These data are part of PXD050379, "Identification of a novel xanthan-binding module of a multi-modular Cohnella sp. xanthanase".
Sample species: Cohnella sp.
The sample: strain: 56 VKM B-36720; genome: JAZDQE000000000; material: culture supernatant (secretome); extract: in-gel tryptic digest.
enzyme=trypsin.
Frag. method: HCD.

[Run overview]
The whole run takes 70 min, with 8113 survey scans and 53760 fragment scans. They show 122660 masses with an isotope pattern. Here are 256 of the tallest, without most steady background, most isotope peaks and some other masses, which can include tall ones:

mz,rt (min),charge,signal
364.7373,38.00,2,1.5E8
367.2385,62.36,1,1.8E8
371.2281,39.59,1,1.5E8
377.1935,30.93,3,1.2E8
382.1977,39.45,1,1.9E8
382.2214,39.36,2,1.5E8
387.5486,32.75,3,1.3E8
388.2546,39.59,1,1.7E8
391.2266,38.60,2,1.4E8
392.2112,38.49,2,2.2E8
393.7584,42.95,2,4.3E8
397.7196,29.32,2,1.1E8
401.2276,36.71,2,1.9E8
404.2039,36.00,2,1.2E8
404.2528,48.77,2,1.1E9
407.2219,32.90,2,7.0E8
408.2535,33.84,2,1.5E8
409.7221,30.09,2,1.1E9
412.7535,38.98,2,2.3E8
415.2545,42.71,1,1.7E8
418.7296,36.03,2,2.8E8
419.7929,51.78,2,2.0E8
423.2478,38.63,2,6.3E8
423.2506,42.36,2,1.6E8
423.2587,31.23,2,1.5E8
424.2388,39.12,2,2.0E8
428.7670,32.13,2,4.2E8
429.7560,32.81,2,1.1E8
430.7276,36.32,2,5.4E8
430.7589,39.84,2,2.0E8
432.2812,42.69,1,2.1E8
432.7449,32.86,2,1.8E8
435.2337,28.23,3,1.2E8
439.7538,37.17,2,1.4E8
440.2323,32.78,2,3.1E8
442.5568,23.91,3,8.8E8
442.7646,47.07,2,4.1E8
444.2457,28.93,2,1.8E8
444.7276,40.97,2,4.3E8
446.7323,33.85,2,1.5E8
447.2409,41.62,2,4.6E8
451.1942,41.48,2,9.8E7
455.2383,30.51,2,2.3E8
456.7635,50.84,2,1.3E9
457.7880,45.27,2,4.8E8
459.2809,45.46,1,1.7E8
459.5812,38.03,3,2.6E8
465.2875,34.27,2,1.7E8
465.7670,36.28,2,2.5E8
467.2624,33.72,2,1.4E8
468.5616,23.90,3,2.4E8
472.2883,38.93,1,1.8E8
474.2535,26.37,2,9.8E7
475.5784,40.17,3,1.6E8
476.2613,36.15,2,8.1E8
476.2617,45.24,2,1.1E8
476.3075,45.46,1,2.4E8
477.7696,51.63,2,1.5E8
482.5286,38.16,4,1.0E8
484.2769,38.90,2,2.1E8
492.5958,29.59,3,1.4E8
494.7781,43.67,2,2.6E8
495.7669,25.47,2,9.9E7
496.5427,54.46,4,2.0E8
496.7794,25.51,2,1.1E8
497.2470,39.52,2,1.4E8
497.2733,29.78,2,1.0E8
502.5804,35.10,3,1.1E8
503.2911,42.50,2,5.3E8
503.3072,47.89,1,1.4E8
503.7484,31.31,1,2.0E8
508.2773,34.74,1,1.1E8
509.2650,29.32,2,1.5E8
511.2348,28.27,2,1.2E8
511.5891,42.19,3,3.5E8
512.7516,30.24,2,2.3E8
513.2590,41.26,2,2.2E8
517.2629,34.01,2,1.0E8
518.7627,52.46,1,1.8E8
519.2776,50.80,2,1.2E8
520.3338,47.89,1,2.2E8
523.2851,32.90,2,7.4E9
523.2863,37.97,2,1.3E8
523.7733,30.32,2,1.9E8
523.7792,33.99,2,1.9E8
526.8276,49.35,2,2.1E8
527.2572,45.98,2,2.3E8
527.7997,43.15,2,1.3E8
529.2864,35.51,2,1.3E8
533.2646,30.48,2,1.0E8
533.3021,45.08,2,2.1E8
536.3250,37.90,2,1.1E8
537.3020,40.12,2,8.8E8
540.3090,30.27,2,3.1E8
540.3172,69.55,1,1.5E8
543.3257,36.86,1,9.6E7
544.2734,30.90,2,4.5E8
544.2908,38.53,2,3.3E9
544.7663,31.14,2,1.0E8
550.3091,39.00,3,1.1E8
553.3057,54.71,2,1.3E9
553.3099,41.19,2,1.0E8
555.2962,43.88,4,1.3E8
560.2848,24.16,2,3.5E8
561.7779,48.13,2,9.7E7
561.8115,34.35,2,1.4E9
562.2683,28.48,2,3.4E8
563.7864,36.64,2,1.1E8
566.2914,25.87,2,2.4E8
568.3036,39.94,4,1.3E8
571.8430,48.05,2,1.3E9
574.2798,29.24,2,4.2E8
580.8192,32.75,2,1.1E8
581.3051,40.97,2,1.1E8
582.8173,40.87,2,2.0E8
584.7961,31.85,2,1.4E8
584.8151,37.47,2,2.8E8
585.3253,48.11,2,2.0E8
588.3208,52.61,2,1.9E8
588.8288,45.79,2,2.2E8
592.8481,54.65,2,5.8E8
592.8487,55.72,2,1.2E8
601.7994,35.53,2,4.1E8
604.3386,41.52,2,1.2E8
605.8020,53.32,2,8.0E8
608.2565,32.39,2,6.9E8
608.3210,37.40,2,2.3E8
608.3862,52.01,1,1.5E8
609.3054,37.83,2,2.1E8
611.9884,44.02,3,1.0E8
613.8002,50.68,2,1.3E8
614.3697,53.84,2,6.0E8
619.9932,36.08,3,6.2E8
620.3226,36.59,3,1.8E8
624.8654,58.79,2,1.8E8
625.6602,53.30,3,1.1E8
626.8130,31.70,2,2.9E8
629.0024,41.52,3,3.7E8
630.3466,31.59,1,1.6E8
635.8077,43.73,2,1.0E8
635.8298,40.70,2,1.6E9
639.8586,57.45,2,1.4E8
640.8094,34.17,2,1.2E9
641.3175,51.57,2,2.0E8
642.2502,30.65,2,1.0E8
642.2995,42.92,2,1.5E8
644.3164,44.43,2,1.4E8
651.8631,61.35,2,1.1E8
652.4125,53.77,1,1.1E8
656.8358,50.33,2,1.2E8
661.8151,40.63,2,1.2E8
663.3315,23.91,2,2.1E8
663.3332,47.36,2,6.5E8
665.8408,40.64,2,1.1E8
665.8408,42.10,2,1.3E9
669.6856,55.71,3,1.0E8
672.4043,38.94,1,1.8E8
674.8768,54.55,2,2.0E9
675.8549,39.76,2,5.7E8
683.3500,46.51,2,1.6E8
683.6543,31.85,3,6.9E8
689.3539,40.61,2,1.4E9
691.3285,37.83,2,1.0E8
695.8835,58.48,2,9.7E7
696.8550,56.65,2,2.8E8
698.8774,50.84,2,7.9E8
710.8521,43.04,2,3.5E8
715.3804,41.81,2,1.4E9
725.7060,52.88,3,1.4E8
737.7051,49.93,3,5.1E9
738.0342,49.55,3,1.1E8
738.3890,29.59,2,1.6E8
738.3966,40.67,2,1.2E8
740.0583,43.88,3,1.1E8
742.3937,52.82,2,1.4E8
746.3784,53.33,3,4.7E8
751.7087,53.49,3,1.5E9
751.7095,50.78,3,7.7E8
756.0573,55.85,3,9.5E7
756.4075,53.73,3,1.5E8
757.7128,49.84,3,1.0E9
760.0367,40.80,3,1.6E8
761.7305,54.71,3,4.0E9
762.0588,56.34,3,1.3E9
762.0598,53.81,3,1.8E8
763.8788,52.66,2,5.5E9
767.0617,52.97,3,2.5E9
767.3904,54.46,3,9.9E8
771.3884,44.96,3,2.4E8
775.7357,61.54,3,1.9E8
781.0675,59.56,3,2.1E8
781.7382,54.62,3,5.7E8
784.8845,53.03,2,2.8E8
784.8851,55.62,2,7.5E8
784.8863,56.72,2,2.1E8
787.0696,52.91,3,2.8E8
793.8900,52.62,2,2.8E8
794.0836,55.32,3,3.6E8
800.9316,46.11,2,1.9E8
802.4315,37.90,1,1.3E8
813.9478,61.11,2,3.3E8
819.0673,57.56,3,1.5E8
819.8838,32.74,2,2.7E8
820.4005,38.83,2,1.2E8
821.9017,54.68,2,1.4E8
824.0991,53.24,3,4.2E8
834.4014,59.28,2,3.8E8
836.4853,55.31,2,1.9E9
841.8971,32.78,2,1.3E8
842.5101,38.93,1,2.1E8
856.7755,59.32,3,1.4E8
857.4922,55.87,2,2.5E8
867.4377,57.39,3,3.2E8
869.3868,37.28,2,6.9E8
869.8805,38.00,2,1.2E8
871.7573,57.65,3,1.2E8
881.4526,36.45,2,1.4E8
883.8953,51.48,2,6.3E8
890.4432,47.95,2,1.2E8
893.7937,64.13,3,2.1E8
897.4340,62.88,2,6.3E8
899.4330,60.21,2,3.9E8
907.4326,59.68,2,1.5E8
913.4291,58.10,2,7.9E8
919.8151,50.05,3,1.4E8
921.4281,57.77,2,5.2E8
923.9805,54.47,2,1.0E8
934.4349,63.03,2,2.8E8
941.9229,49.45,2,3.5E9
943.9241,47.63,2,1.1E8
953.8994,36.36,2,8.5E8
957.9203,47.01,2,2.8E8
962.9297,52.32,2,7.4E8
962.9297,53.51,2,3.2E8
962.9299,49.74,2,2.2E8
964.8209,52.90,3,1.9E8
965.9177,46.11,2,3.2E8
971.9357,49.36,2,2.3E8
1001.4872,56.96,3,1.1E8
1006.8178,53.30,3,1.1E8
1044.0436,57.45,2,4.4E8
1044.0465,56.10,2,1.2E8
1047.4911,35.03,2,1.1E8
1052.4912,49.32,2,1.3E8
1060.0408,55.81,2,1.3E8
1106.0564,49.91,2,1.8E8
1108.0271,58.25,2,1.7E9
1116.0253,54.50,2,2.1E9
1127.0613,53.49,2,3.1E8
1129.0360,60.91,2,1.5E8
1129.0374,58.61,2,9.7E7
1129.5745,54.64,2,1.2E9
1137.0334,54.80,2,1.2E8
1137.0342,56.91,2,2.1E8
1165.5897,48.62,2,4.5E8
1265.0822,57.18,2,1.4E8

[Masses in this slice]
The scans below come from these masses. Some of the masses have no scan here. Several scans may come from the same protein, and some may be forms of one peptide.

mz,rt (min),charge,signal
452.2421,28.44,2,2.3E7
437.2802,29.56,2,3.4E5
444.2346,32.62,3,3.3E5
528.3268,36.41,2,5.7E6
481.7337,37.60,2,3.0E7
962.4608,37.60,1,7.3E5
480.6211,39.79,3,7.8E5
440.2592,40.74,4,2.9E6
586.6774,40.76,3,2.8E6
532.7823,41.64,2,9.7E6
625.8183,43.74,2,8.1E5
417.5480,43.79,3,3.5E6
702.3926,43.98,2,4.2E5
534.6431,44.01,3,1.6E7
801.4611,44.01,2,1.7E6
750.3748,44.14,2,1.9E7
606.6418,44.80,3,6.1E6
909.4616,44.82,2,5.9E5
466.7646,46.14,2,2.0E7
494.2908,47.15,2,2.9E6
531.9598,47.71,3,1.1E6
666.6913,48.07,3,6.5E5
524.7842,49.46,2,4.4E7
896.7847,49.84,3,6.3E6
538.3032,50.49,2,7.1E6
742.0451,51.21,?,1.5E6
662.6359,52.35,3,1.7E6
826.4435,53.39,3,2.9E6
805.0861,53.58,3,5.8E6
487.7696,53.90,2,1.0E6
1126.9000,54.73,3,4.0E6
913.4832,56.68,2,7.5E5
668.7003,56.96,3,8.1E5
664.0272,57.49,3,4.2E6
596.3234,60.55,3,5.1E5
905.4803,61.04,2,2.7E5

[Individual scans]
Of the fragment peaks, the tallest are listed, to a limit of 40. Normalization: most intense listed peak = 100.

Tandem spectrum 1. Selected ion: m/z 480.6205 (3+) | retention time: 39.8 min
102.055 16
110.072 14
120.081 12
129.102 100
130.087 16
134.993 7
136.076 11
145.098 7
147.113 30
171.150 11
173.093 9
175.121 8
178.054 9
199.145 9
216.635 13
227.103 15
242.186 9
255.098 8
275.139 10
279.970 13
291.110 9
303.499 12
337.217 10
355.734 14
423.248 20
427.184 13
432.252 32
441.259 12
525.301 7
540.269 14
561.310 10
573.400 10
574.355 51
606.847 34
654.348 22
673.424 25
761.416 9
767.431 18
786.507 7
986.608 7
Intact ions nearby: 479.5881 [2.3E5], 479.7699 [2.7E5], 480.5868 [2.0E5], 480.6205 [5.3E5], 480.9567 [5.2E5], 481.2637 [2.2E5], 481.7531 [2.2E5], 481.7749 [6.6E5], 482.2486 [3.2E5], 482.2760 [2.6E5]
Marked peaks:
y1: 147.113
y5: 574.355
y6: 673.424
y6^2: 337.217
y7: 786.507
y11^2: 606.847
b5: 525.301
b6: 654.348
b7: 767.431
y1-H2O: 129.102
y1-NH3: 130.087
internal-PEAE: 427.184
internal-PEAEL: 540.269
imm. E: 102.055
Candidate: KVPEAELVGELKK
Certainty: 99%
Also possible: none in contention
Protein: 4-hydroxy-3-methylbut-2-en-1-yl diphosphate synthase (flavodoxin) (ispG, A0ABT6TG76, Cohnella hashimotonis)

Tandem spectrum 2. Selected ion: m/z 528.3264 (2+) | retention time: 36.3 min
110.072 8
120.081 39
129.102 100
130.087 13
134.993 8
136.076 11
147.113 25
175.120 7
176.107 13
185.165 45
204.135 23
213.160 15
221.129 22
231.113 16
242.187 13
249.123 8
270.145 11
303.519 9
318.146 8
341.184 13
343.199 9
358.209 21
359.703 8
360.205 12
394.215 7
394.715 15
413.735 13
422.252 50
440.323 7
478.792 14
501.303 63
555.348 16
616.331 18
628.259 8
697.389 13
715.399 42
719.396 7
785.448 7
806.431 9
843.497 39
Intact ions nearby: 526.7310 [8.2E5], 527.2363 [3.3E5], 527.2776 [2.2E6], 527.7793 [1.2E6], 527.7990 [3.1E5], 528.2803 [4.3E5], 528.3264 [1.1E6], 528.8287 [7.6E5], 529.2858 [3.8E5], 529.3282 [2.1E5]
Marked peaks:
y1: 147.113
y2: 204.135
y5: 501.303
y6: 616.331
y7: 715.399
y8: 843.497
y8^2: 422.252
y9^2: 478.792
b2: 213.160
b4: 440.323
b5: 555.348
y1-H2O: 129.102
y1-NH3: 130.087
y7-H2O: 697.389
y8-NH3^2: 413.735
a2: 185.165
internal-LK: 242.187
internal-KVD: 343.199
Candidate: VLKVDPSIGK
Certainty: 99%
Also possible: none in contention
Protein: a variant or close relative of 30S ribosomal protein S1 (rpsA, A0ABT6THN4, Cohnella hashimotonis)

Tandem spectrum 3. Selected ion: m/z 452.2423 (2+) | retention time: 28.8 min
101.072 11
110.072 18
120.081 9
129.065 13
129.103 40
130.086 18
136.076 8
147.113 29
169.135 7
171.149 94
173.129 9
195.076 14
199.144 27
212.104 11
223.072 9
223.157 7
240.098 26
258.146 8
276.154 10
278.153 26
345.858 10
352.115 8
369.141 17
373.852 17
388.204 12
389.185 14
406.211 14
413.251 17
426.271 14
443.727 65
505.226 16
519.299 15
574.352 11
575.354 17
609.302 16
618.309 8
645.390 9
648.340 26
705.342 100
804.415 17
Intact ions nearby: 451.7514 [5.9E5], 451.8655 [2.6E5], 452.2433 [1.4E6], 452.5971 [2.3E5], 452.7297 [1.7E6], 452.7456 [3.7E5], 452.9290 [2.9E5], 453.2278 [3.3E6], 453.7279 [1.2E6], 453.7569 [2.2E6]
Marked peaks:
y1: 147.113
y2: 276.154
y4: 505.226
y5: 618.309
y6: 705.342
y7: 804.415
b2: 199.144
y1-H2O: 129.103
y1-NH3: 130.086
y2-H2O: 258.146
a2: 171.149
prec-NH3^2: 443.727
Candidate: VVSINDEK
Certainty: 99%
Also possible: none in contention
Protein: 30S ribosomal protein S1 (rpsA, A0ABT6THN4, Cohnella hashimotonis)

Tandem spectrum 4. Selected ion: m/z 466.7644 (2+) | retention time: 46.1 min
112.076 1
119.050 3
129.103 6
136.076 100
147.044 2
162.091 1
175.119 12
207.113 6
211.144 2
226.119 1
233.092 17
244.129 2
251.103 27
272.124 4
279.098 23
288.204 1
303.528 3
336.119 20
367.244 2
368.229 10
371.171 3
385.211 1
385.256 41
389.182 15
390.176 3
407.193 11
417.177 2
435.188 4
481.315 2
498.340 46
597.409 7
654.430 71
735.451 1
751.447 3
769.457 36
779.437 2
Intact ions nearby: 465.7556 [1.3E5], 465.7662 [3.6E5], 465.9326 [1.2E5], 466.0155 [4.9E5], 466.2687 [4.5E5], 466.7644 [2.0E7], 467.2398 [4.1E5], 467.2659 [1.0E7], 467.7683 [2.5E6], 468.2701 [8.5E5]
Marked peaks:
y1: 175.119
y2: 288.204
y3: 385.256
y4: 498.340
y5: 597.409
y6: 654.430
y7: 769.457
b2: 279.098
b3: 336.119
b4: 435.188
y3-H2O: 367.244
y3-NH3: 368.229
y4-NH3: 481.315
y7-H2O: 751.447
b4-H2O: 417.177
a2: 251.103
a4: 407.193
internal-IP: 211.144
internal-DGV: 272.124
internal-DGVI: 385.211
imm. Y: 136.076
Candidate: YDGVIPLR
Certainty: 99%
Also possible: none in contention
Protein: 30S ribosomal protein S1 (rpsA, A0ABT6THN4, Cohnella hashimotonis)

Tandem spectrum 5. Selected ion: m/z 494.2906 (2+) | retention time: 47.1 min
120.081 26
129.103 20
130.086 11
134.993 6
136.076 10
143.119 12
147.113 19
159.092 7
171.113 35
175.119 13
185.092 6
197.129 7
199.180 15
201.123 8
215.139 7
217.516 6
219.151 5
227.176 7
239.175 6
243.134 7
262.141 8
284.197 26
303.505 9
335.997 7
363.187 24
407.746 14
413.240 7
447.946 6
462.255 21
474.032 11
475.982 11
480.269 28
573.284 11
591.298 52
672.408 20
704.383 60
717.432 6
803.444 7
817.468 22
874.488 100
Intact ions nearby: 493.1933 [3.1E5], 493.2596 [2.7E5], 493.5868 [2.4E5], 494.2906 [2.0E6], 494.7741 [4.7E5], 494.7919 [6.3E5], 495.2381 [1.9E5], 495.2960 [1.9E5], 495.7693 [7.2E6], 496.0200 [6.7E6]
Marked peaks:
y1: 147.113
y2: 262.141
y3: 363.187
y4: 462.255
y5: 591.298
y6: 704.383
y7: 817.468
y8: 874.488
b2: 171.113
b3: 284.197
y1-H2O: 129.103
y1-NH3: 130.086
y5-H2O: 573.284
a2: 143.119
internal-LI-CO: 199.180
internal-VT: 201.123
internal-IE-CO: 215.139
internal-LI: 227.176
internal-IE: 243.134
internal-GLIE: 413.240
Candidate: IGLIEVTDK
Certainty: 99%
Also possible: none in contention
Protein: S-layer homology domain-containing protein (KB449_32355, A0ABT6TS52, Cohnella hashimotonis)

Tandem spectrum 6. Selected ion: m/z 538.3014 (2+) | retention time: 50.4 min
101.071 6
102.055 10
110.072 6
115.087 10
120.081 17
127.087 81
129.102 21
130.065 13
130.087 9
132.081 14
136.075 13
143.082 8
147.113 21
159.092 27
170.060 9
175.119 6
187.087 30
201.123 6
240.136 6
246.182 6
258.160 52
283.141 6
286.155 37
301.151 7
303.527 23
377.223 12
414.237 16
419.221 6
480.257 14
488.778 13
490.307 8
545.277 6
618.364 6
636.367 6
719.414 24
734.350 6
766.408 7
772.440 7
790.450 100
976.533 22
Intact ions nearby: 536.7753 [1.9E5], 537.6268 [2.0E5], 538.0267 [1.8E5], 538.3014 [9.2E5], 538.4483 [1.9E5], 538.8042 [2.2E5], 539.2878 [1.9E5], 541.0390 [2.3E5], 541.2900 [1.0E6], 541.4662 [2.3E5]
Marked peaks:
y1: 147.113
y2: 246.182
y3: 377.223
y4: 490.307
y5: 618.364
y6: 719.414
y7: 790.450
y8: 976.533
b2: 286.155
y1-H2O: 129.102
y1-NH3: 130.087
y7-H2O: 772.440
y8-NH3^2: 480.257
a2: 258.160
internal-ATQ-H2O: 283.141
internal-ATQ: 301.151
internal-ATQL: 414.237
imm. Q: 101.071
imm. W: 159.092
Candidate: VWATQLMVK
Certainty: 99%
Also possible: none in contention
Protein: S-layer homology domain-containing protein (KB449_32355, A0ABT6TS52, Cohnella hashimotonis)

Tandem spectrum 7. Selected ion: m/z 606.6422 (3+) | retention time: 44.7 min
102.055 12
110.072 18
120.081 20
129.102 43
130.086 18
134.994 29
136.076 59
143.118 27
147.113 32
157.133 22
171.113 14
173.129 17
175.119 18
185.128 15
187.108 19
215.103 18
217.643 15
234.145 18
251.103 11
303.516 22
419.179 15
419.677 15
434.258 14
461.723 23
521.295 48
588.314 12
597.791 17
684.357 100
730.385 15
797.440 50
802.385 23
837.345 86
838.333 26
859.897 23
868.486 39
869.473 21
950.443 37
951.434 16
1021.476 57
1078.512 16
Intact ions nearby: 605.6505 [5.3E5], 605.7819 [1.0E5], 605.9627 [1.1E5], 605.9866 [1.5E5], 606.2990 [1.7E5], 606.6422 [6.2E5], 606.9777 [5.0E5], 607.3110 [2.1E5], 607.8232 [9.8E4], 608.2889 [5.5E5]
Marked peaks:
y1: 147.113
y2: 234.145
y4: 434.258
y5: 521.295
y6: 684.357
y7: 797.440
y8: 868.486
b2: 171.113
b8: 837.345
b8^2: 419.179
b9: 950.443
b10: 1021.476
y1-H2O: 129.102
y1-NH3: 130.086
y11-NH3^2: 597.791
a2: 143.118
internal-LA-CO: 157.133
internal-LA: 185.128
internal-YS: 251.103
imm. H: 110.072
imm. Y: 136.076
b8^2 13C: 419.677
Candidate: AVQHGNDDLALYSSLSK
Certainty: 99%
Also possible: none in contention
Protein: S-layer homology domain-containing protein (KB449_32355, A0ABT6TS52, Cohnella hashimotonis)

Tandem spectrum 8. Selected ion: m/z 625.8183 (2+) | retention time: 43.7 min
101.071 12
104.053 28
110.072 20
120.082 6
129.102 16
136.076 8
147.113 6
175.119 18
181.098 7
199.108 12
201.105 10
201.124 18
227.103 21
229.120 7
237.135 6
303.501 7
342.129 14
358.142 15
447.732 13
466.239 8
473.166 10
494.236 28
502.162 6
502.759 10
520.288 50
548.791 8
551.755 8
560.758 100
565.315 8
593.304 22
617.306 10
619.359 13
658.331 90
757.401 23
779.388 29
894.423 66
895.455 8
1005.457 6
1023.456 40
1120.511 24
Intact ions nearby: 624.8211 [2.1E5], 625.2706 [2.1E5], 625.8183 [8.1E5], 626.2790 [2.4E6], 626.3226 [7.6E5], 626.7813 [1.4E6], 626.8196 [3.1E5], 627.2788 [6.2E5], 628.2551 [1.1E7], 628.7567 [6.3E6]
Marked peaks:
y1: 175.119
y5: 658.331
y6: 757.401
y7^2: 447.732
b2: 229.120
b4: 494.236
b5: 593.304
y8-H2O^2: 502.759
a2: 201.124
a4: 466.239
prec-NH3^2: 617.306
imm. Q: 101.071
imm. H: 110.072
Candidate: DLQHVPWAER
Certainty: 99%
Also possible: none in contention
Protein: S-layer homology domain-containing protein (KB449_32355, A0ABT6TS52, Cohnella hashimotonis)

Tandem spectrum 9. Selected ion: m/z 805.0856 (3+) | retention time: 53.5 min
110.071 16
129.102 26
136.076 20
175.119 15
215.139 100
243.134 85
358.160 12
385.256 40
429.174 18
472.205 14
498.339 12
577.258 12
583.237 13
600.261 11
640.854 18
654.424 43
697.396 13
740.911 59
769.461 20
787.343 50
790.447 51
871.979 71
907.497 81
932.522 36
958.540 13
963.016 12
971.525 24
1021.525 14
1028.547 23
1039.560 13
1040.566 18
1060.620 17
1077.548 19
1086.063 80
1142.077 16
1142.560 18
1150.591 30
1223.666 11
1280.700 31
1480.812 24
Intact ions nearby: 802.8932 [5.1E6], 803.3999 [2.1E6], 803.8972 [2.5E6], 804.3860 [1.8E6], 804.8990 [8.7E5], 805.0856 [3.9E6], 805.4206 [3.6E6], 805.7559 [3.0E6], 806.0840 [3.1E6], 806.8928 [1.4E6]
Compared with scan 4, this peptide measures about 1480.72 Da heavier. The peaks in common include scan 4's y1, y3, y4, y6 and y7.
Marked peaks:
y1: 175.119
y3: 385.256
y4: 498.339
y6: 654.424
y7: 769.461
y8: 932.522
y9: 1060.620
y10: 1223.666
y11: 1280.700
y11^2: 640.854
y12^2: 697.396
y13: 1480.812
y13^2: 740.911
y14^2: 790.447
y15^2: 871.979
y16^2: 907.497
y17^2: 971.525
y18^2: 1028.547
y19^2: 1086.063
y20^2: 1150.591
b2: 243.134
b3: 358.160
b4: 472.205
b5: 600.261
y17-NH3^2: 963.016
y19-NH3^2: 1077.548
y20-NH3^2: 1142.077
b5-NH3: 583.237
a2: 215.139
internal-DNQA: 429.174
imm. Y: 136.076
Candidate: IEDNQAYVSLGYKYDGVIPLR
Certainty: 99%
Also possible: none in contention
Protein: 30S ribosomal protein S1 (rpsA, A0ABT6THN4, Cohnella hashimotonis)

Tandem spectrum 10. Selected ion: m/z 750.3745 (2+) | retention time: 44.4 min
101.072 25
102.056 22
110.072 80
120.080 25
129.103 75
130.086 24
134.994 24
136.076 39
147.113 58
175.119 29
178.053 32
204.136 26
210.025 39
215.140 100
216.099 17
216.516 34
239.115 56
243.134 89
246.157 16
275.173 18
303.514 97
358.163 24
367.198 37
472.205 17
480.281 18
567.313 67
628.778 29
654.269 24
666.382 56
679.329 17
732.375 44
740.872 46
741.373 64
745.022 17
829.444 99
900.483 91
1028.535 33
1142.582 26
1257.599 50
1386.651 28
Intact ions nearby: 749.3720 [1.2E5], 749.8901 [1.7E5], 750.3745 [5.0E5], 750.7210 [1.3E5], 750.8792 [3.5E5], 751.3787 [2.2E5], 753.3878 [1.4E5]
Against scan 9, this peptide measures about 913.50 Da lighter. Shared peaks include scan 9's b2, b3 and b4. Moved by the same mass: that scan's y11 to 367.198 (y3 here), y13 to 567.313 (y5 here).
Marked peaks:
y1: 147.113
y3: 367.198
y4: 480.281
y5: 567.313
y6: 666.382
y7: 829.444
y8: 900.483
y9: 1028.535
y10: 1142.582
y11: 1257.599
y12: 1386.651
b2: 243.134
b3: 358.163
b4: 472.205
y1-H2O: 129.103
y1-NH3: 130.086
b6-NH3: 654.269
a2: 215.140
prec-H2O^2: 741.373
imm. Q: 101.072
imm. E: 102.056
imm. Y: 136.076
Candidate: IEDNQAYVSLGYK
Certainty: 99%
Also possible: none in contention
Protein: 30S ribosomal protein S1 (rpsA, A0ABT6THN4, Cohnella hashimotonis)

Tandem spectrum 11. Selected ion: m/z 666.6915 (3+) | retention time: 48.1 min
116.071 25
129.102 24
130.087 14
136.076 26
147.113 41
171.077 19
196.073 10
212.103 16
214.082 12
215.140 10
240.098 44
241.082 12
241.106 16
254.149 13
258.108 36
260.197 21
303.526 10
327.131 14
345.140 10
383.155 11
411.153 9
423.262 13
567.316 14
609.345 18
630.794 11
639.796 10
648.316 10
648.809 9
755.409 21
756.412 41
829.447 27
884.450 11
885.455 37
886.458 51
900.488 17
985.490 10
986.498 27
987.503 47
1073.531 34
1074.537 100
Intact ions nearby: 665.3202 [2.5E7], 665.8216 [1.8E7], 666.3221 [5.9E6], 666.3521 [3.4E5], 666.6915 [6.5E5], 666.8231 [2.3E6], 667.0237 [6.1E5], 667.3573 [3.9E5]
Compared with scan 10, this peptide measures about 498.32 Da heavier. The peaks in common include scan 10's y1, y5, y7 and y8.
Marked peaks:
y1: 147.113
y5: 567.316
y7: 829.447
y8: 900.488
y1-H2O: 129.102
y1-NH3: 130.087
b3-H2O: 254.149
imm. Y: 136.076
Candidate: GTIVKIEDNQAYVSLGYK
Certainty: 60%
Also possible: none in contention
Protein: 30S ribosomal protein S1 (rpsA, A0ABT6THN4, Cohnella hashimotonis), if the peptide is right

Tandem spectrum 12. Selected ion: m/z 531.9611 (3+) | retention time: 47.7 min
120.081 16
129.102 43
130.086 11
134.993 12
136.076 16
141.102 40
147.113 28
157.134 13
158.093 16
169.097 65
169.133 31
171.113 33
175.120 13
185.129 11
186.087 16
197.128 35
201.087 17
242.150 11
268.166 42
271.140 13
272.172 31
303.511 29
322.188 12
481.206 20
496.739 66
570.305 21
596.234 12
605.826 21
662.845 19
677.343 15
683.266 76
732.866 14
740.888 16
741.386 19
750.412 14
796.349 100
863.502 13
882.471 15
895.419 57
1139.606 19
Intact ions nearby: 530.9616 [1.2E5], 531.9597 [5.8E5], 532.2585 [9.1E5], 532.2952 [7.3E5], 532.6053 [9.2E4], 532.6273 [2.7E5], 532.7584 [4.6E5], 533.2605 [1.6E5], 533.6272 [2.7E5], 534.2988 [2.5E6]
Marked peaks:
y1: 147.113
y7: 882.471
y10: 1139.606
y10^2: 570.305
y11^2: 605.826
y12^2: 662.845
y14^2: 740.888
b2: 171.113
y1-H2O: 129.102
y1-NH3: 130.086
y14^2 13C: 741.386
Candidate: IGVNAGSLENHLLEK
Certainty: 99%
Also possible: none in contention
Protein: 4-hydroxy-3-methylbut-2-en-1-yl diphosphate synthase (flavodoxin) (ispG, A0ABT6TG76, Cohnella hashimotonis)

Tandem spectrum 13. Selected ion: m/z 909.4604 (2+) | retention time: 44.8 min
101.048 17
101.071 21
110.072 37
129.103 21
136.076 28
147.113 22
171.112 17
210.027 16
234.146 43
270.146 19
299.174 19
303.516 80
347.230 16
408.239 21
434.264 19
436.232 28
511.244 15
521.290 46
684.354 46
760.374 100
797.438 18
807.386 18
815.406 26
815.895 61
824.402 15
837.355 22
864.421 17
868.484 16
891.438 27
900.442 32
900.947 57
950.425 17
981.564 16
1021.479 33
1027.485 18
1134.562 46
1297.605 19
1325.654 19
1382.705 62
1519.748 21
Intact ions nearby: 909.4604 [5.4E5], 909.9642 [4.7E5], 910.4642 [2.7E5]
The same neutral mass as scan 7, at another charge and at about the same time. The peaks in common include scan 7's b10, y1, y2, y4, y5, y6, y7 and y8.
Marked peaks:
y1: 147.113
y2: 234.146
y3: 347.230
y4: 434.264
y5: 521.290
y6: 684.354
y7: 797.438
y8: 868.484
y9: 981.564
y12: 1325.654
y13: 1382.705
y14: 1519.748
y14^2: 760.374
y15^2: 824.402
b2: 171.112
b3: 299.174
b4: 436.232
b8: 837.355
b9: 950.425
b10: 1021.479
b10^2: 511.244
b11: 1134.562
b12: 1297.605
y1-H2O: 129.103
y15-H2O^2: 815.406
y15-NH3^2: 815.895
a4: 408.239
prec-H2O^2: 900.442
prec-NH3^2: 900.947
imm. Q: 101.071
imm. H: 110.072
imm. Y: 136.076
Candidate: AVQHGNDDLALYSSLSK
Certainty: 99%
Also possible: none in contention
Protein: S-layer homology domain-containing protein (KB449_32355, A0ABT6TS52, Cohnella hashimotonis)

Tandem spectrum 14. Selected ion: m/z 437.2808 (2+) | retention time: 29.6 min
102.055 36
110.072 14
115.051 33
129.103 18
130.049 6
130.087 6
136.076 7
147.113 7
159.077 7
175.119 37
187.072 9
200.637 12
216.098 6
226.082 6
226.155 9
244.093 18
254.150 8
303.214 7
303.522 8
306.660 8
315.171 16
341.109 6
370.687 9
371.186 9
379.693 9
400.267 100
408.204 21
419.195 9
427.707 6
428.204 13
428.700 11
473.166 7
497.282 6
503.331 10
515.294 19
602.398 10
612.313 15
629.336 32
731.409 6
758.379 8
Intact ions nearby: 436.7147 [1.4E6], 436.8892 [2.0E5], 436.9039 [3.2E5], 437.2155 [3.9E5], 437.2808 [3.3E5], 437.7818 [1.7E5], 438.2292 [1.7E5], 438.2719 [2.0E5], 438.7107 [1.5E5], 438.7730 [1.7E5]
Marked peaks:
y1: 175.119
y2: 303.214
y4: 503.331
y5: 602.398
b2: 159.077
b3-H2O: 254.150
Candidate: ASLVLSKR
Certainty: 85%
Also possible: none in contention
Protein: 30S ribosomal protein S1 (rpsA, A0ABT6THN4, Cohnella hashimotonis)

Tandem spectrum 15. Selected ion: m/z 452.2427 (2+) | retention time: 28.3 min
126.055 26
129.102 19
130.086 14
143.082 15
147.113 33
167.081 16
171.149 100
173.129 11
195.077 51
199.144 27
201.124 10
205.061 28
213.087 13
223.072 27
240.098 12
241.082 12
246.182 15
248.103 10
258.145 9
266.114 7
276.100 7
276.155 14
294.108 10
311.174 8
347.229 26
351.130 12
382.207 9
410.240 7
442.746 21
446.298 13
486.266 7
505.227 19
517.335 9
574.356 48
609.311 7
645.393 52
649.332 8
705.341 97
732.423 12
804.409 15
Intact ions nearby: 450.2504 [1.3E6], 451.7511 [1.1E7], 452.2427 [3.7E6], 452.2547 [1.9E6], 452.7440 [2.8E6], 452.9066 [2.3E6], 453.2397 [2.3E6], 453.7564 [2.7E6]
The same precursor as scan 3 and at about the same time. Shared peaks include that scan's b2, y1, y2, y4, y6 and y7.
Marked peaks:
y1: 147.113
y2: 276.155
y4: 505.227
y6: 705.341
y7: 804.409
b2: 199.144
y1-H2O: 129.102
y1-NH3: 130.086
y2-H2O: 258.145
a2: 171.149
Candidate: VVSINDEK
Certainty: 99%
Also possible: none in contention
Protein: 30S ribosomal protein S1 (rpsA, A0ABT6THN4, Cohnella hashimotonis)

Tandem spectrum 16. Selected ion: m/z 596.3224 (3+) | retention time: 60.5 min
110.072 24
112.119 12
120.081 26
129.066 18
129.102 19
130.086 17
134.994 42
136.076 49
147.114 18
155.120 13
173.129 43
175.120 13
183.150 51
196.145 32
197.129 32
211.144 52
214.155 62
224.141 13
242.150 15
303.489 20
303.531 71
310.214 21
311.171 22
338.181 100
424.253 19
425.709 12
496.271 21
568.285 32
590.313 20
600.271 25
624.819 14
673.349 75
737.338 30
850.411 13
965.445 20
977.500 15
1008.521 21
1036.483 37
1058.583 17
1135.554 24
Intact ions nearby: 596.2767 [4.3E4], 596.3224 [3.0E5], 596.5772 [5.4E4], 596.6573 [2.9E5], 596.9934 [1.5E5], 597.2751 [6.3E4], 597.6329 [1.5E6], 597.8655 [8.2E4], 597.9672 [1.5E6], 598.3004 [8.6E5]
Marked peaks:
y1: 175.120
y2: 338.181
y4: 600.271
y5: 737.338
y6: 850.411
y6^2: 425.709
y7: 965.445
y8: 1036.483
y9: 1135.554
y9^2: 568.285
y10^2: 624.819
y11^2: 673.349
b2: 242.150
b2-H2O: 224.141
b3-H2O: 311.171
b4-H2O: 424.253
a2: 214.155
prec-H2O^3: 590.313
internal-IP-CO: 183.150
internal-IP: 211.144
internal-PLV: 310.214
imm. H: 110.072
imm. F: 120.081
imm. Y: 136.076
Candidate: QISIPLVADIHFDYR
Certainty: 99%
Also possible: none in contention
Protein: 4-hydroxy-3-methylbut-2-en-1-yl diphosphate synthase (flavodoxin) (ispG, A0ABT6TG76, Cohnella hashimotonis)

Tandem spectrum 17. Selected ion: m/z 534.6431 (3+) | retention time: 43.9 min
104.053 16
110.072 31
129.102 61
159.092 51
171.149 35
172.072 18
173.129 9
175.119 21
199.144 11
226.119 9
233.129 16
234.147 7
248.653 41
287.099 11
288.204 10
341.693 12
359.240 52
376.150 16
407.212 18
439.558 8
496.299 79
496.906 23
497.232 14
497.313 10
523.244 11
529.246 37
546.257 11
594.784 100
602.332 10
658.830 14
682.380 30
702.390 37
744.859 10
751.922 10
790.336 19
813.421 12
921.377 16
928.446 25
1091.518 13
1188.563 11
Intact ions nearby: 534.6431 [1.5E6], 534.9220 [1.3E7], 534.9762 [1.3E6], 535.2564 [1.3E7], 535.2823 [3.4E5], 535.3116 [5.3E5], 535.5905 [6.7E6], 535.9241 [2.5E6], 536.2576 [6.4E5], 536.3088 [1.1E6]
Marked peaks:
y2: 234.147
y11^2: 602.332
y13^2: 702.390
y14^2: 751.922
b2: 199.144
y1-H2O: 129.102
a2: 171.149
Candidate: VVSINDEKASLVLSK
Certainty: 90%
Also possible: none in contention
Protein: 30S ribosomal protein S1 (rpsA, A0ABT6THN4, Cohnella hashimotonis)

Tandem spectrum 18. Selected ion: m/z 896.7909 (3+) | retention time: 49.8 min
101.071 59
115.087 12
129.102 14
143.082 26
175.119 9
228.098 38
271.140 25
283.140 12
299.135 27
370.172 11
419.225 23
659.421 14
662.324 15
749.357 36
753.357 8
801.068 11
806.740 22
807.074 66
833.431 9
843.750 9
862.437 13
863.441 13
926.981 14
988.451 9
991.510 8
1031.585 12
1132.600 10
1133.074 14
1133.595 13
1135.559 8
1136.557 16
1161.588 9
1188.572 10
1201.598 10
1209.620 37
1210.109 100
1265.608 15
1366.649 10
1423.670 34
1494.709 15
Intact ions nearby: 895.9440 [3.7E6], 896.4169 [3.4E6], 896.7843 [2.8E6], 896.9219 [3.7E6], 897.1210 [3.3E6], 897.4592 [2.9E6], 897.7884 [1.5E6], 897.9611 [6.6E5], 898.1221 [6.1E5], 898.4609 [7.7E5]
Marked peaks:
y1: 175.119
y6: 659.421
y10: 1031.585
y23^2: 1209.620
b2: 143.082
b3: 271.140
a2: 115.087
imm. Q: 101.071
Candidate: AAQPGPW[+3.9949]ESAVGQFNIGDTVTGVVKR
Certainty: 30%
Also possible: none in contention
Protein: a variant or close relative of 30S ribosomal protein S1 (rpsA, A0ABT6THN4, Cohnella hashimotonis), if the peptide is right

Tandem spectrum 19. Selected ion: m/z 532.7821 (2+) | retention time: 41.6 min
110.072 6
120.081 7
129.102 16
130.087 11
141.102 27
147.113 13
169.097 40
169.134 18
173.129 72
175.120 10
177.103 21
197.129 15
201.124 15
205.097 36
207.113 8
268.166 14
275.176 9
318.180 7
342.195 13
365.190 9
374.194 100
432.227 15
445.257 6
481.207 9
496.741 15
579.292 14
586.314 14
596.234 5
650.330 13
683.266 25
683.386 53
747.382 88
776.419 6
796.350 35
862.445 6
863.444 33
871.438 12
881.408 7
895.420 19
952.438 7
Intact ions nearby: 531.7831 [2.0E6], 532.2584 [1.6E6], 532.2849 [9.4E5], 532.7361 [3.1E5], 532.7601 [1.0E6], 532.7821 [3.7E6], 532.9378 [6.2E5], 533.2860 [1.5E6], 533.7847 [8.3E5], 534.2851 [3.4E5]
Marked peaks:
y1: 175.120
y5: 579.292
y6: 650.330
y7: 747.382
y7^2: 374.194
b2: 205.097
b3: 318.180
y7-CH4SO: 683.386
y7-CH4SO^2: 342.195
y7-H2O^2: 365.190
a2: 177.103
imm. F: 120.081
Candidate: GFIPASM[+15.9949]VAR
Certainty: 99%
Also possible: none in contention
Protein: 30S ribosomal protein S1 (rpsA, A0ABT6THN4, Cohnella hashimotonis)

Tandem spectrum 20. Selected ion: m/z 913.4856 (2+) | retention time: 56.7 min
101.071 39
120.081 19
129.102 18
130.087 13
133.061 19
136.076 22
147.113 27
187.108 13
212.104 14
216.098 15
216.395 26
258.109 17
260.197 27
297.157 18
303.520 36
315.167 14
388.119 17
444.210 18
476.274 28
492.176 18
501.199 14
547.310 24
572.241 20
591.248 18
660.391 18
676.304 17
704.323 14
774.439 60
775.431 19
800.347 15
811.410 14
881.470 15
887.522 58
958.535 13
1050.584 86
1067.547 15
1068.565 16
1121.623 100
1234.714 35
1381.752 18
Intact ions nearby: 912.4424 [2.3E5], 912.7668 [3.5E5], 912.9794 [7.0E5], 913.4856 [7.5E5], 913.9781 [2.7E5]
Marked peaks:
y1: 147.113
y2: 260.197
y4: 476.274
y5: 547.310
y6: 660.391
y7: 774.439
y8: 887.522
y9: 1050.584
y10: 1121.623
y11: 1234.714
y12: 1381.752
b2: 187.108
b3: 315.167
b4: 444.210
b5: 591.248
b6: 704.323
y1-H2O: 129.102
y1-NH3: 130.087
y14-NH3^2: 811.410
b3-H2O: 297.157
internal-SQ: 216.098
internal-QE: 258.109
internal-SQEM[+15.9949]: 492.176
imm. Q: 101.071
imm. Y: 136.076
Candidate: VSQEM[+15.9949]LAYINLASELK as its M+1 isotope
Certainty: 90%
Also possible: none in contention
Protein: S-layer homology domain-containing protein (KB449_32355, A0ABT6TS52, Cohnella hashimotonis)

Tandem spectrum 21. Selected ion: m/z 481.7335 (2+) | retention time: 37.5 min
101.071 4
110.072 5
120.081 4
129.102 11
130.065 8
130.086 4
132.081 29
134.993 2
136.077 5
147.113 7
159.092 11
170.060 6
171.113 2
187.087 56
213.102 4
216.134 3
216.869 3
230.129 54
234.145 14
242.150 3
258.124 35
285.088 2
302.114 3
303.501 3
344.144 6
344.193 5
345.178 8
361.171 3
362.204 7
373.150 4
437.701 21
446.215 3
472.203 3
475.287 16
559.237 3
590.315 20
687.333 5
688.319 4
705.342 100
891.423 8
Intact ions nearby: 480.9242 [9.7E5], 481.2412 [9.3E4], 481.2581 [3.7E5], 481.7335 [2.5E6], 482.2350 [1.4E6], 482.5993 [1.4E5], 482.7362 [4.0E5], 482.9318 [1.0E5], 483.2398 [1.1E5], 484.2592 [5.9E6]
Marked peaks:
y1: 147.113
y2: 234.145
y3: 362.204
y4: 475.287
y5: 590.315
y6: 705.342
y7: 891.423
y7^2: 446.215
b2: 258.124
b3: 373.150
y1-H2O: 129.102
y1-NH3: 130.086
y2-H2O: 216.134
y3-H2O: 344.193
y3-NH3: 345.178
y6-H2O: 687.333
y6-NH3: 688.319
y7-NH3^2: 437.701
a2: 230.129
internal-LQ: 242.150
internal-WD: 302.114
internal-DDL: 344.144
internal-DDLQ: 472.203
imm. Q: 101.071
imm. W: 159.092
Candidate: AWDDLQSK
Certainty: 99%
Also possible: none in contention
Protein: 30S ribosomal protein S1 (rpsA, A0ABT6THN4, Cohnella hashimotonis)

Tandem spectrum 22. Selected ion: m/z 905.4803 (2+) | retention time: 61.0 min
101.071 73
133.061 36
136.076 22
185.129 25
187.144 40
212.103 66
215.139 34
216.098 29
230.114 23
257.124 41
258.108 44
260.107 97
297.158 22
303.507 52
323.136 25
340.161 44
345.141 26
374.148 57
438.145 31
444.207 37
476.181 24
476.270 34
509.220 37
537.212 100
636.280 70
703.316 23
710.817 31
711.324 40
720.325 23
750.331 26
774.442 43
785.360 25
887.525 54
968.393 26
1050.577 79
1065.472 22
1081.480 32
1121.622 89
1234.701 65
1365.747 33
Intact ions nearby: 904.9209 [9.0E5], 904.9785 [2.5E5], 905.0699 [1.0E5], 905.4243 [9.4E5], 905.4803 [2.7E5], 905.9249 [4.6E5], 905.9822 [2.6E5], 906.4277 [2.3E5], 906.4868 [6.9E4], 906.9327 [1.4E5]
Marked peaks:
y4: 476.270
y7: 774.442
y8: 887.525
y9: 1050.577
y10: 1121.622
y11: 1234.701
y12: 1365.747
b4: 444.207
b3-H2O: 297.158
internal-SQE: 345.141
internal-SQEM: 476.181
imm. Q: 101.071
imm. Y: 136.076
Candidate: VSQEMLAYINLASELK as its M+1 isotope
Certainty: 90%
Also possible: none in contention
Protein: S-layer homology domain-containing protein (KB449_32355, A0ABT6TS52, Cohnella hashimotonis)

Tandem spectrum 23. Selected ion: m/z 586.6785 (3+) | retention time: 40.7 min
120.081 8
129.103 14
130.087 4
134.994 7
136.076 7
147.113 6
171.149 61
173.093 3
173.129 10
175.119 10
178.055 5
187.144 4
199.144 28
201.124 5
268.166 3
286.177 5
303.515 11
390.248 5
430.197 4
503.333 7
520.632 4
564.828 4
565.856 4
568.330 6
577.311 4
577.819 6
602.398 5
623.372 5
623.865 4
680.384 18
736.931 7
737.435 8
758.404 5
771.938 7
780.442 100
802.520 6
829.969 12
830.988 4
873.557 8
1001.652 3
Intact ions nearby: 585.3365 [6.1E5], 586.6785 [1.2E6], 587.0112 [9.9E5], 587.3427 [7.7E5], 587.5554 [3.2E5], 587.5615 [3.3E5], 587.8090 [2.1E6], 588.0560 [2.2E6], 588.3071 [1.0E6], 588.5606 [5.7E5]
Relative to scan 17, the neutral mass is about 156.11 Da heavier. The peaks in common include scan 17's b2. Shifted by that mass, divided by the ion's charge: scan 17's y2 to 390.248 (y3 here), y11^2 to 680.384 (y12^2 here), y13^2 to 780.442 (y14^2 here), y14^2 to 829.969 (y15^2 here).
Marked peaks:
y1: 175.119
y3: 390.248
y4: 503.333
y5: 602.398
y7: 802.520
y8: 873.557
y9: 1001.652
y10^2: 565.856
y11^2: 623.372
y12^2: 680.384
y13^2: 736.931
y14^2: 780.442
y14^3: 520.632
y15^2: 829.969
b2: 199.144
b3: 286.177
y14-NH3^2: 771.938
b3-H2O: 268.166
a2: 171.149
internal-SI-CO: 173.129
internal-SI: 201.124
internal-SIND: 430.197
y13^2 13C: 737.435
Candidate: VVSINDEKASLVLSKR
Certainty: 99%
Also possible: none in contention
Protein: 30S ribosomal protein S1 (rpsA, A0ABT6THN4, Cohnella hashimotonis)

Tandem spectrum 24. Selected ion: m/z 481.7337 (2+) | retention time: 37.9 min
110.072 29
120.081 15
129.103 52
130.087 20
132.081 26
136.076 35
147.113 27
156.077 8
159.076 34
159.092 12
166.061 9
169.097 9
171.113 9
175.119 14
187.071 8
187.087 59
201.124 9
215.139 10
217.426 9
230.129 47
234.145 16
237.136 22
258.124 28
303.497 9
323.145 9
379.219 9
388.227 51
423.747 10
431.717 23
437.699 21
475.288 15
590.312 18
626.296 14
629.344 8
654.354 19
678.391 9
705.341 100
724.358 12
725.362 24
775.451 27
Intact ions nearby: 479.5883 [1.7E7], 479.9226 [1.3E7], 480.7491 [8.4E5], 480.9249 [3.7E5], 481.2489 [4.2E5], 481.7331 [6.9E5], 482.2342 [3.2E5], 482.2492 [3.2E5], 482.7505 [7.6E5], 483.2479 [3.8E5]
Same precursor as scan 21 and at about the same time. Shared peaks include that scan's b2, y1, y2, y4, y5 and y6.
Marked peaks:
y1: 147.113
y2: 234.145
y4: 475.288
y5: 590.312
y6: 705.341
b2: 258.124
y1-H2O: 129.103
y1-NH3: 130.087
y7-NH3^2: 437.699
a2: 230.129
imm. W: 159.092
Candidate: AWDDLQSK
Certainty: 99%
Also possible: none in contention
Protein: 30S ribosomal protein S1 (rpsA, A0ABT6THN4, Cohnella hashimotonis)

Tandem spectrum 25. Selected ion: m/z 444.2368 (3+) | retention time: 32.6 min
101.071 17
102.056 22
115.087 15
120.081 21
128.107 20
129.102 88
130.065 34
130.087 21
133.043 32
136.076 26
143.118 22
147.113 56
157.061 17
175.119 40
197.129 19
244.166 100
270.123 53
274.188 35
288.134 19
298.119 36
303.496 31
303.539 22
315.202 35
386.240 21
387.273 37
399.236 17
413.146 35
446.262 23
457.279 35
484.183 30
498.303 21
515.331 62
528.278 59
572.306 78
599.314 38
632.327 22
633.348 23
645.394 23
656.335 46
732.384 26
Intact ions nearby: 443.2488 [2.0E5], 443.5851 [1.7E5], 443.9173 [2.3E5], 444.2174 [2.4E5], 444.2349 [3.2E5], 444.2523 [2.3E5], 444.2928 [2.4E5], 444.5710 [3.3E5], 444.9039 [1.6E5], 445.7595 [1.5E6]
Marked peaks:
y1: 175.119
y2: 274.188
y3: 387.273
y4: 515.331
y6: 732.384
b3: 399.236
b4: 528.278
b5: 599.314
b6: 656.335
y4-NH3: 498.303
imm. Q: 101.071
imm. E: 102.056
imm. C(cam): 133.043
Candidate: RLEEAGC[+57.0215]QIVR
Certainty: 65%
Also possible: RLEEAGC[+57.0215]QLVR [30%]
I/L variants: identical fragment masses.
Protein: 4-hydroxy-3-methylbut-2-en-1-yl diphosphate synthase (flavodoxin) (ispG, A0ABT6TG76, Cohnella hashimotonis)

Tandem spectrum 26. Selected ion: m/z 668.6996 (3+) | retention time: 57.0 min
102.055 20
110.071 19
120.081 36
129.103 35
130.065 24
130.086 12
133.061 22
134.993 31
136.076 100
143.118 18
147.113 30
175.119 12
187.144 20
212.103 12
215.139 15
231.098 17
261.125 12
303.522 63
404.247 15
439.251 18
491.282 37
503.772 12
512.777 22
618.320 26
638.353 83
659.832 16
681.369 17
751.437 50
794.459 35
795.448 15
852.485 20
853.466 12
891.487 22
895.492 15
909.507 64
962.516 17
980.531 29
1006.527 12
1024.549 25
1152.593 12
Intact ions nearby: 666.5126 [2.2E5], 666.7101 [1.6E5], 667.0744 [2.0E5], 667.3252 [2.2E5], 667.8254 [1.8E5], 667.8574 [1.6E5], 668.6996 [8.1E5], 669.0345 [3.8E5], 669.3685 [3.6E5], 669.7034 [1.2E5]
Marked peaks:
y1: 147.113
y4: 404.247
y5: 491.282
y6: 638.353
y7: 751.437
y8: 852.485
y9: 909.507
y10: 980.531
b2: 261.125
b6: 681.369
b7: 794.459
b8: 895.492
b9: 1024.549
b9^2: 512.777
b11: 1152.593
y1-H2O: 129.103
y1-NH3: 130.086
y9-H2O: 891.487
y10-H2O: 962.516
b8-H2O^2: 439.251
b9-H2O: 1006.527
b9-H2O^2: 503.772
b12-H2O^2: 618.320
internal-IT-CO: 187.144
internal-IT: 215.139
internal-TE: 231.098
imm. E: 102.055
imm. H: 110.071
imm. F: 120.081
imm. Y: 136.076
Candidate: YPLHLGITEAGTLFSGTVK
Certainty: 99%
Also possible: none in contention
Protein: 4-hydroxy-3-methylbut-2-en-1-yl diphosphate synthase (flavodoxin) (ispG, A0ABT6TG76, Cohnella hashimotonis)

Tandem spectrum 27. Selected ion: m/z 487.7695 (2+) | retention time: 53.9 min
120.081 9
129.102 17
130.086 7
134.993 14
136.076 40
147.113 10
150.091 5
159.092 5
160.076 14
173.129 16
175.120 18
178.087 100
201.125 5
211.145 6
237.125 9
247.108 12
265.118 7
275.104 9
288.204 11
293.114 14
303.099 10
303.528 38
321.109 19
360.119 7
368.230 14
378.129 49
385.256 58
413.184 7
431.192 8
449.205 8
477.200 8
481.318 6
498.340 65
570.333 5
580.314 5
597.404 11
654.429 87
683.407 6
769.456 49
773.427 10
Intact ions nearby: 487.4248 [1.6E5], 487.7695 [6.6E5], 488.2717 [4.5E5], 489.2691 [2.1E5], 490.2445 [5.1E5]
Compared with scan 4, this peptide measures about 42.01 Da heavier. Recurring here: scan 4's y1, y2, y3, y4, y5, y6 and y7. Shifted by that mass: scan 4's b2 to 321.109, b3 to 378.129, b4 to 477.200.
Marked peaks:
y1: 175.120
y2: 288.204
y3: 385.256
y4: 498.340
y5: 597.404
y6: 654.429
y7: 769.456
b2: 321.109
b3: 378.129
b4: 477.200
y3-NH3: 368.230
y4-NH3: 481.318
b2-H2O: 303.099
b3-H2O: 360.119
a1: 178.087
a2: 293.114
a4: 449.205
internal-IP: 211.145
imm. Y: 136.076
Candidate: [+42.0106]-YDGVIPLR
Certainty: 90%
Also possible: none in contention
Protein: 30S ribosomal protein S1 (rpsA, A0ABT6THN4, Cohnella hashimotonis)

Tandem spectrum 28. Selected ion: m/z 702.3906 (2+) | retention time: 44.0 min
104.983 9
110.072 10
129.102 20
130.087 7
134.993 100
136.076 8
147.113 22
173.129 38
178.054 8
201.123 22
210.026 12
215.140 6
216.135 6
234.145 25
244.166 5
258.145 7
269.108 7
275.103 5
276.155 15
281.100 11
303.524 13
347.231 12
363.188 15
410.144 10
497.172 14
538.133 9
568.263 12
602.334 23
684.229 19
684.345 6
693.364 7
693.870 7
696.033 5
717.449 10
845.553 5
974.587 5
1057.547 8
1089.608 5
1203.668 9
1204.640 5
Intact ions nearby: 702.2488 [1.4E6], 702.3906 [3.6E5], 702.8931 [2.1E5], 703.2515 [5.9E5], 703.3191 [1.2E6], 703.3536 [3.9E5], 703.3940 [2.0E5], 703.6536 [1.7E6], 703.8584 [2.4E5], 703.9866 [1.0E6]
Marked peaks:
y1: 147.113
y2: 234.145
y3: 347.231
y7: 717.449
y8: 845.553
y9: 974.587
y10: 1089.608
y11: 1203.668
y11^2: 602.334
b2: 201.123
b10: 1057.547
y1-H2O: 129.102
y1-NH3: 130.087
y2-H2O: 216.135
a2: 173.129
prec-NH3^2: 693.870
Candidate: SINDEKASLVLSK
Certainty: 99%
Also possible: none in contention
Protein: 30S ribosomal protein S1 (rpsA, A0ABT6THN4, Cohnella hashimotonis)

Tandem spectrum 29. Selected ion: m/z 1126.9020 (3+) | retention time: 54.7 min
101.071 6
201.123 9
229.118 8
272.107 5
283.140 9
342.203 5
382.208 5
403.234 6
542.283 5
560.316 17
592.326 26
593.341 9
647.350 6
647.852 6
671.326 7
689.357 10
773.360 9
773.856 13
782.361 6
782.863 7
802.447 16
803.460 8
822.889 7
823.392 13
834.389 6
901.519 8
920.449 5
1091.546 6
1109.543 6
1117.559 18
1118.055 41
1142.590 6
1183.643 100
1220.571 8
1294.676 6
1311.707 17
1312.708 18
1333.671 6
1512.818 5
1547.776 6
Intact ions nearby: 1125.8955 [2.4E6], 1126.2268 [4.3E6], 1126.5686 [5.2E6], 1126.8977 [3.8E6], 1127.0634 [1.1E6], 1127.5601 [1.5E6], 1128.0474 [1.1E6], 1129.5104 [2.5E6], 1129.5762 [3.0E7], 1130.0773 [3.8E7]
Marked peaks:
y5: 560.316
y6: 689.357
y7: 802.447
y8: 901.519
y11: 1183.643
y11^2: 592.326
y12: 1311.707
b2: 229.118
b3: 342.203
b5: 542.283
b6: 671.326
b7: 834.389
y12-NH3: 1294.676
y12-H2O^2: 647.350
a2: 201.123
internal-QPG: 283.140
internal-PGQV: 382.208
imm. Q: 101.071
y12-H2O^2 13C: 647.852
y12 13C: 1312.708
Candidate: EVLEAEYEAQKQSVMESLQPGQVLEGTVQR as its M+3 isotope
Certainty: 85%
Also possible: none in contention
Protein: 30S ribosomal protein S1 (rpsA, A0ABT6THN4, Cohnella hashimotonis)

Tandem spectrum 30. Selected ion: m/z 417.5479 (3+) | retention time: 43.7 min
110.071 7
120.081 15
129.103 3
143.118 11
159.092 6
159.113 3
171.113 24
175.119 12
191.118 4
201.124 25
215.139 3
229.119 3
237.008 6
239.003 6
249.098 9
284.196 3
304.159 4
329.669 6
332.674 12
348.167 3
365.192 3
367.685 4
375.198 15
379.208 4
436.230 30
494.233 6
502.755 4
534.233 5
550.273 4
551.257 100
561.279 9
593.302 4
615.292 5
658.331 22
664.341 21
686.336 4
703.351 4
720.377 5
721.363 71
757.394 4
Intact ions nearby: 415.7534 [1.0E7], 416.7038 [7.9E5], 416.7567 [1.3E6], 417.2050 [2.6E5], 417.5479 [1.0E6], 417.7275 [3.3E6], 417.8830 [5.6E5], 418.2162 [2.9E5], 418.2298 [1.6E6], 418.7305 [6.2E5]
The same neutral mass as scan 8, in a different charge state and at about the same time. Recurring here: scan 8's b2, b4, b5, y1, y5 and y6.
Marked peaks:
y1: 175.119
y2: 304.159
y3: 375.198
y4: 561.279
y5: 658.331
y5^2: 329.669
y6: 757.394
y6^2: 379.208
b2: 229.119
b4: 494.233
b5: 593.302
y8-H2O^2: 502.755
a2: 201.124
internal-QHV: 365.192
imm. H: 110.071
imm. W: 159.092
Candidate: DLQHVPWAER
Certainty: 99%
Also possible: none in contention
Protein: S-layer homology domain-containing protein (KB449_32355, A0ABT6TS52, Cohnella hashimotonis)
Another precursor seems to contribute: IGINGFGR [z=2] - b2 171.113, b3 284.196, y4 436.230, y5 550.273, y7 720.377

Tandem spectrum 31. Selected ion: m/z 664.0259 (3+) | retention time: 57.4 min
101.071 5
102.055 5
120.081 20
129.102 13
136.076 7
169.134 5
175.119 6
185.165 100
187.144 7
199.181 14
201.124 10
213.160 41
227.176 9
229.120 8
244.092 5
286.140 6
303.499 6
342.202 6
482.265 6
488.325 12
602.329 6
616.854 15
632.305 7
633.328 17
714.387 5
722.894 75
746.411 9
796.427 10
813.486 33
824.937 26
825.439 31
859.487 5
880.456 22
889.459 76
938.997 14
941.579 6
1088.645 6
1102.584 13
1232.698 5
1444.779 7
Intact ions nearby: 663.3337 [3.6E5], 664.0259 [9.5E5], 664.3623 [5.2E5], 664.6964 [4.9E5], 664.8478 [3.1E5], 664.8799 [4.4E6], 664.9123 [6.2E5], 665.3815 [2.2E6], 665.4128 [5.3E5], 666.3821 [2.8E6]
Marked peaks: none
Candidate: unassigned

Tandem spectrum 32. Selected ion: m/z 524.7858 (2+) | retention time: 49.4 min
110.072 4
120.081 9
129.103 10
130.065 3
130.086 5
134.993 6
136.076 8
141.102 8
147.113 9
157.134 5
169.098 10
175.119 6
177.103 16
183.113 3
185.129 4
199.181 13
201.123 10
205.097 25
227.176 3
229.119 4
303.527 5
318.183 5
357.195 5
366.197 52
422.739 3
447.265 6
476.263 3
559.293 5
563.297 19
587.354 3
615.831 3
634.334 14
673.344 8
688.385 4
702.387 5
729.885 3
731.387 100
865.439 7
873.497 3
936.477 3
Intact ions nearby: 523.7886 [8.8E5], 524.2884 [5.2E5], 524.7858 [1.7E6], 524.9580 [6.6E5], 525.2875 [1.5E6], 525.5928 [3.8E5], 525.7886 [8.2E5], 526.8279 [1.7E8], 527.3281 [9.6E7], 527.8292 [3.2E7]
Relative to scan 19, this peptide measures about 15.99 Da lighter. Shared peaks include that scan's b2, b3 and y1. Moved by the same mass, divided by the ion's charge: scan 19's y5 to 563.297, y6 to 634.334, y7 to 731.387, y7^2 to 366.197.
Marked peaks:
y1: 175.119
y4: 476.263
y5: 563.297
y6: 634.334
y7: 731.387
y7^2: 366.197
y8^2: 422.739
b2: 205.097
b3: 318.183
y7-H2O^2: 357.195
a2: 177.103
internal-PA-CO: 141.102
internal-PA: 169.098
imm. F: 120.081
Candidate: GFIPASMVAR
Certainty: 99%
Also possible: none in contention
Protein: 30S ribosomal protein S1 (rpsA, A0ABT6THN4, Cohnella hashimotonis)

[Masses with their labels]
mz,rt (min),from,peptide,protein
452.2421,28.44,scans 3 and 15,VVSINDEK,rpsA
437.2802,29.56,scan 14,ASLVLSKR,rpsA
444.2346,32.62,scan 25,RLEEAGC[+57.0215]QIVR (I or L uncertain),ispG
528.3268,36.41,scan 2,VLKVDPSIGK,a variant or close relative of rpsA
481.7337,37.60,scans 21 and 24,AWDDLQSK,rpsA
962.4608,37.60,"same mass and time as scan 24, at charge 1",AWDDLQSK,rpsA
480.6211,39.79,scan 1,KVPEAELVGELKK,ispG
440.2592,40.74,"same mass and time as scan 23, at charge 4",VVSINDEKASLVLSKR,rpsA
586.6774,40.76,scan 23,VVSINDEKASLVLSKR,rpsA
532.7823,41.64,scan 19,GFIPASM[+15.9949]VAR,rpsA
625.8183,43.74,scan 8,DLQHVPWAER,S-layer homology domain-containing protein (A0ABT6TS52)
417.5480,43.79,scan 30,DLQHVPWAER,S-layer homology domain-containing protein (A0ABT6TS52)
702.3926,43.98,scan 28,SINDEKASLVLSK,rpsA
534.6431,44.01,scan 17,VVSINDEKASLVLSK,rpsA
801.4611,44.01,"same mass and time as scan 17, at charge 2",VVSINDEKASLVLSK,rpsA
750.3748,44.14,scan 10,IEDNQAYVSLGYK,rpsA
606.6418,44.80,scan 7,AVQHGNDDLALYSSLSK,S-layer homology domain-containing protein (A0ABT6TS52)
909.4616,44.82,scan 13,AVQHGNDDLALYSSLSK,S-layer homology domain-containing protein (A0ABT6TS52)
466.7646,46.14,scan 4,YDGVIPLR,rpsA
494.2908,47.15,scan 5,IGLIEVTDK,S-layer homology domain-containing protein (A0ABT6TS52)
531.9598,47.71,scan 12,IGVNAGSLENHLLEK,ispG
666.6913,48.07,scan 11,GTIVKIEDNQAYVSLGYK (uncertain),"rpsA, if the peptide is right"
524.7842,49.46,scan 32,GFIPASMVAR,rpsA
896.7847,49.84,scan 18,AAQPGPW[+3.9949]ESAVGQFNIGDTVTGVVKR (only a guess),"a variant or close relative of rpsA, if the peptide is right"
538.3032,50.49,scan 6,VWATQLMVK,S-layer homology domain-containing protein (A0ABT6TS52)
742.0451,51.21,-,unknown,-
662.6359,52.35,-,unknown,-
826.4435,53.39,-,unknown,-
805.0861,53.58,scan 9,IEDNQAYVSLGYKYDGVIPLR,rpsA
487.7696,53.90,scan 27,[+42.0106]-YDGVIPLR,rpsA
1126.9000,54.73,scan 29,EVLEAEYEAQKQSVMESLQPGQVLEGTVQR as its M+3 isotope,rpsA
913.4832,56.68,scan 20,VSQEM[+15.9949]LAYINLASELK as its M+1 isotope,S-layer homology domain-containing protein (A0ABT6TS52)
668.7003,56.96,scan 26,YPLHLGITEAGTLFSGTVK,ispG
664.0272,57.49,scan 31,unknown,-
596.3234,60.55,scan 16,QISIPLVADIHFDYR,ispG
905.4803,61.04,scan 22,VSQEMLAYINLASELK as its M+1 isotope,S-layer homology domain-containing protein (A0ABT6TS52)

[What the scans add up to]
- Scans 1, 12, 16, 25 and 26: 5 peptides of 4-hydroxy-3-methylbut-2-en-1-yl diphosphate synthase (flavodoxin) (ispG, A0ABT6TG76, Cohnella hashimotonis). These scans cover residues 45-55, 73-87, 129-143, 196-214 and 333-345 of its 379 residues.
- Scans 2, 3, 4, 9, 10, 14, 15, 17, 19, 21, 23, 24, 27, 28, 29 and 32: 12 peptides of 30S ribosomal protein S1 (rpsA, A0ABT6THN4, Cohnella hashimotonis) or of its close relatives. Scans 11 and 18 may belong here too.
- Scans 5, 6, 7, 8, 13, 20, 22 and 30: 5 peptides of S-layer homology domain-containing protein (KB449_32355, A0ABT6TS52, Cohnella hashimotonis). These scans cover residues 34-43, 134-159, 166-181 and 286-294 of its 615 residues.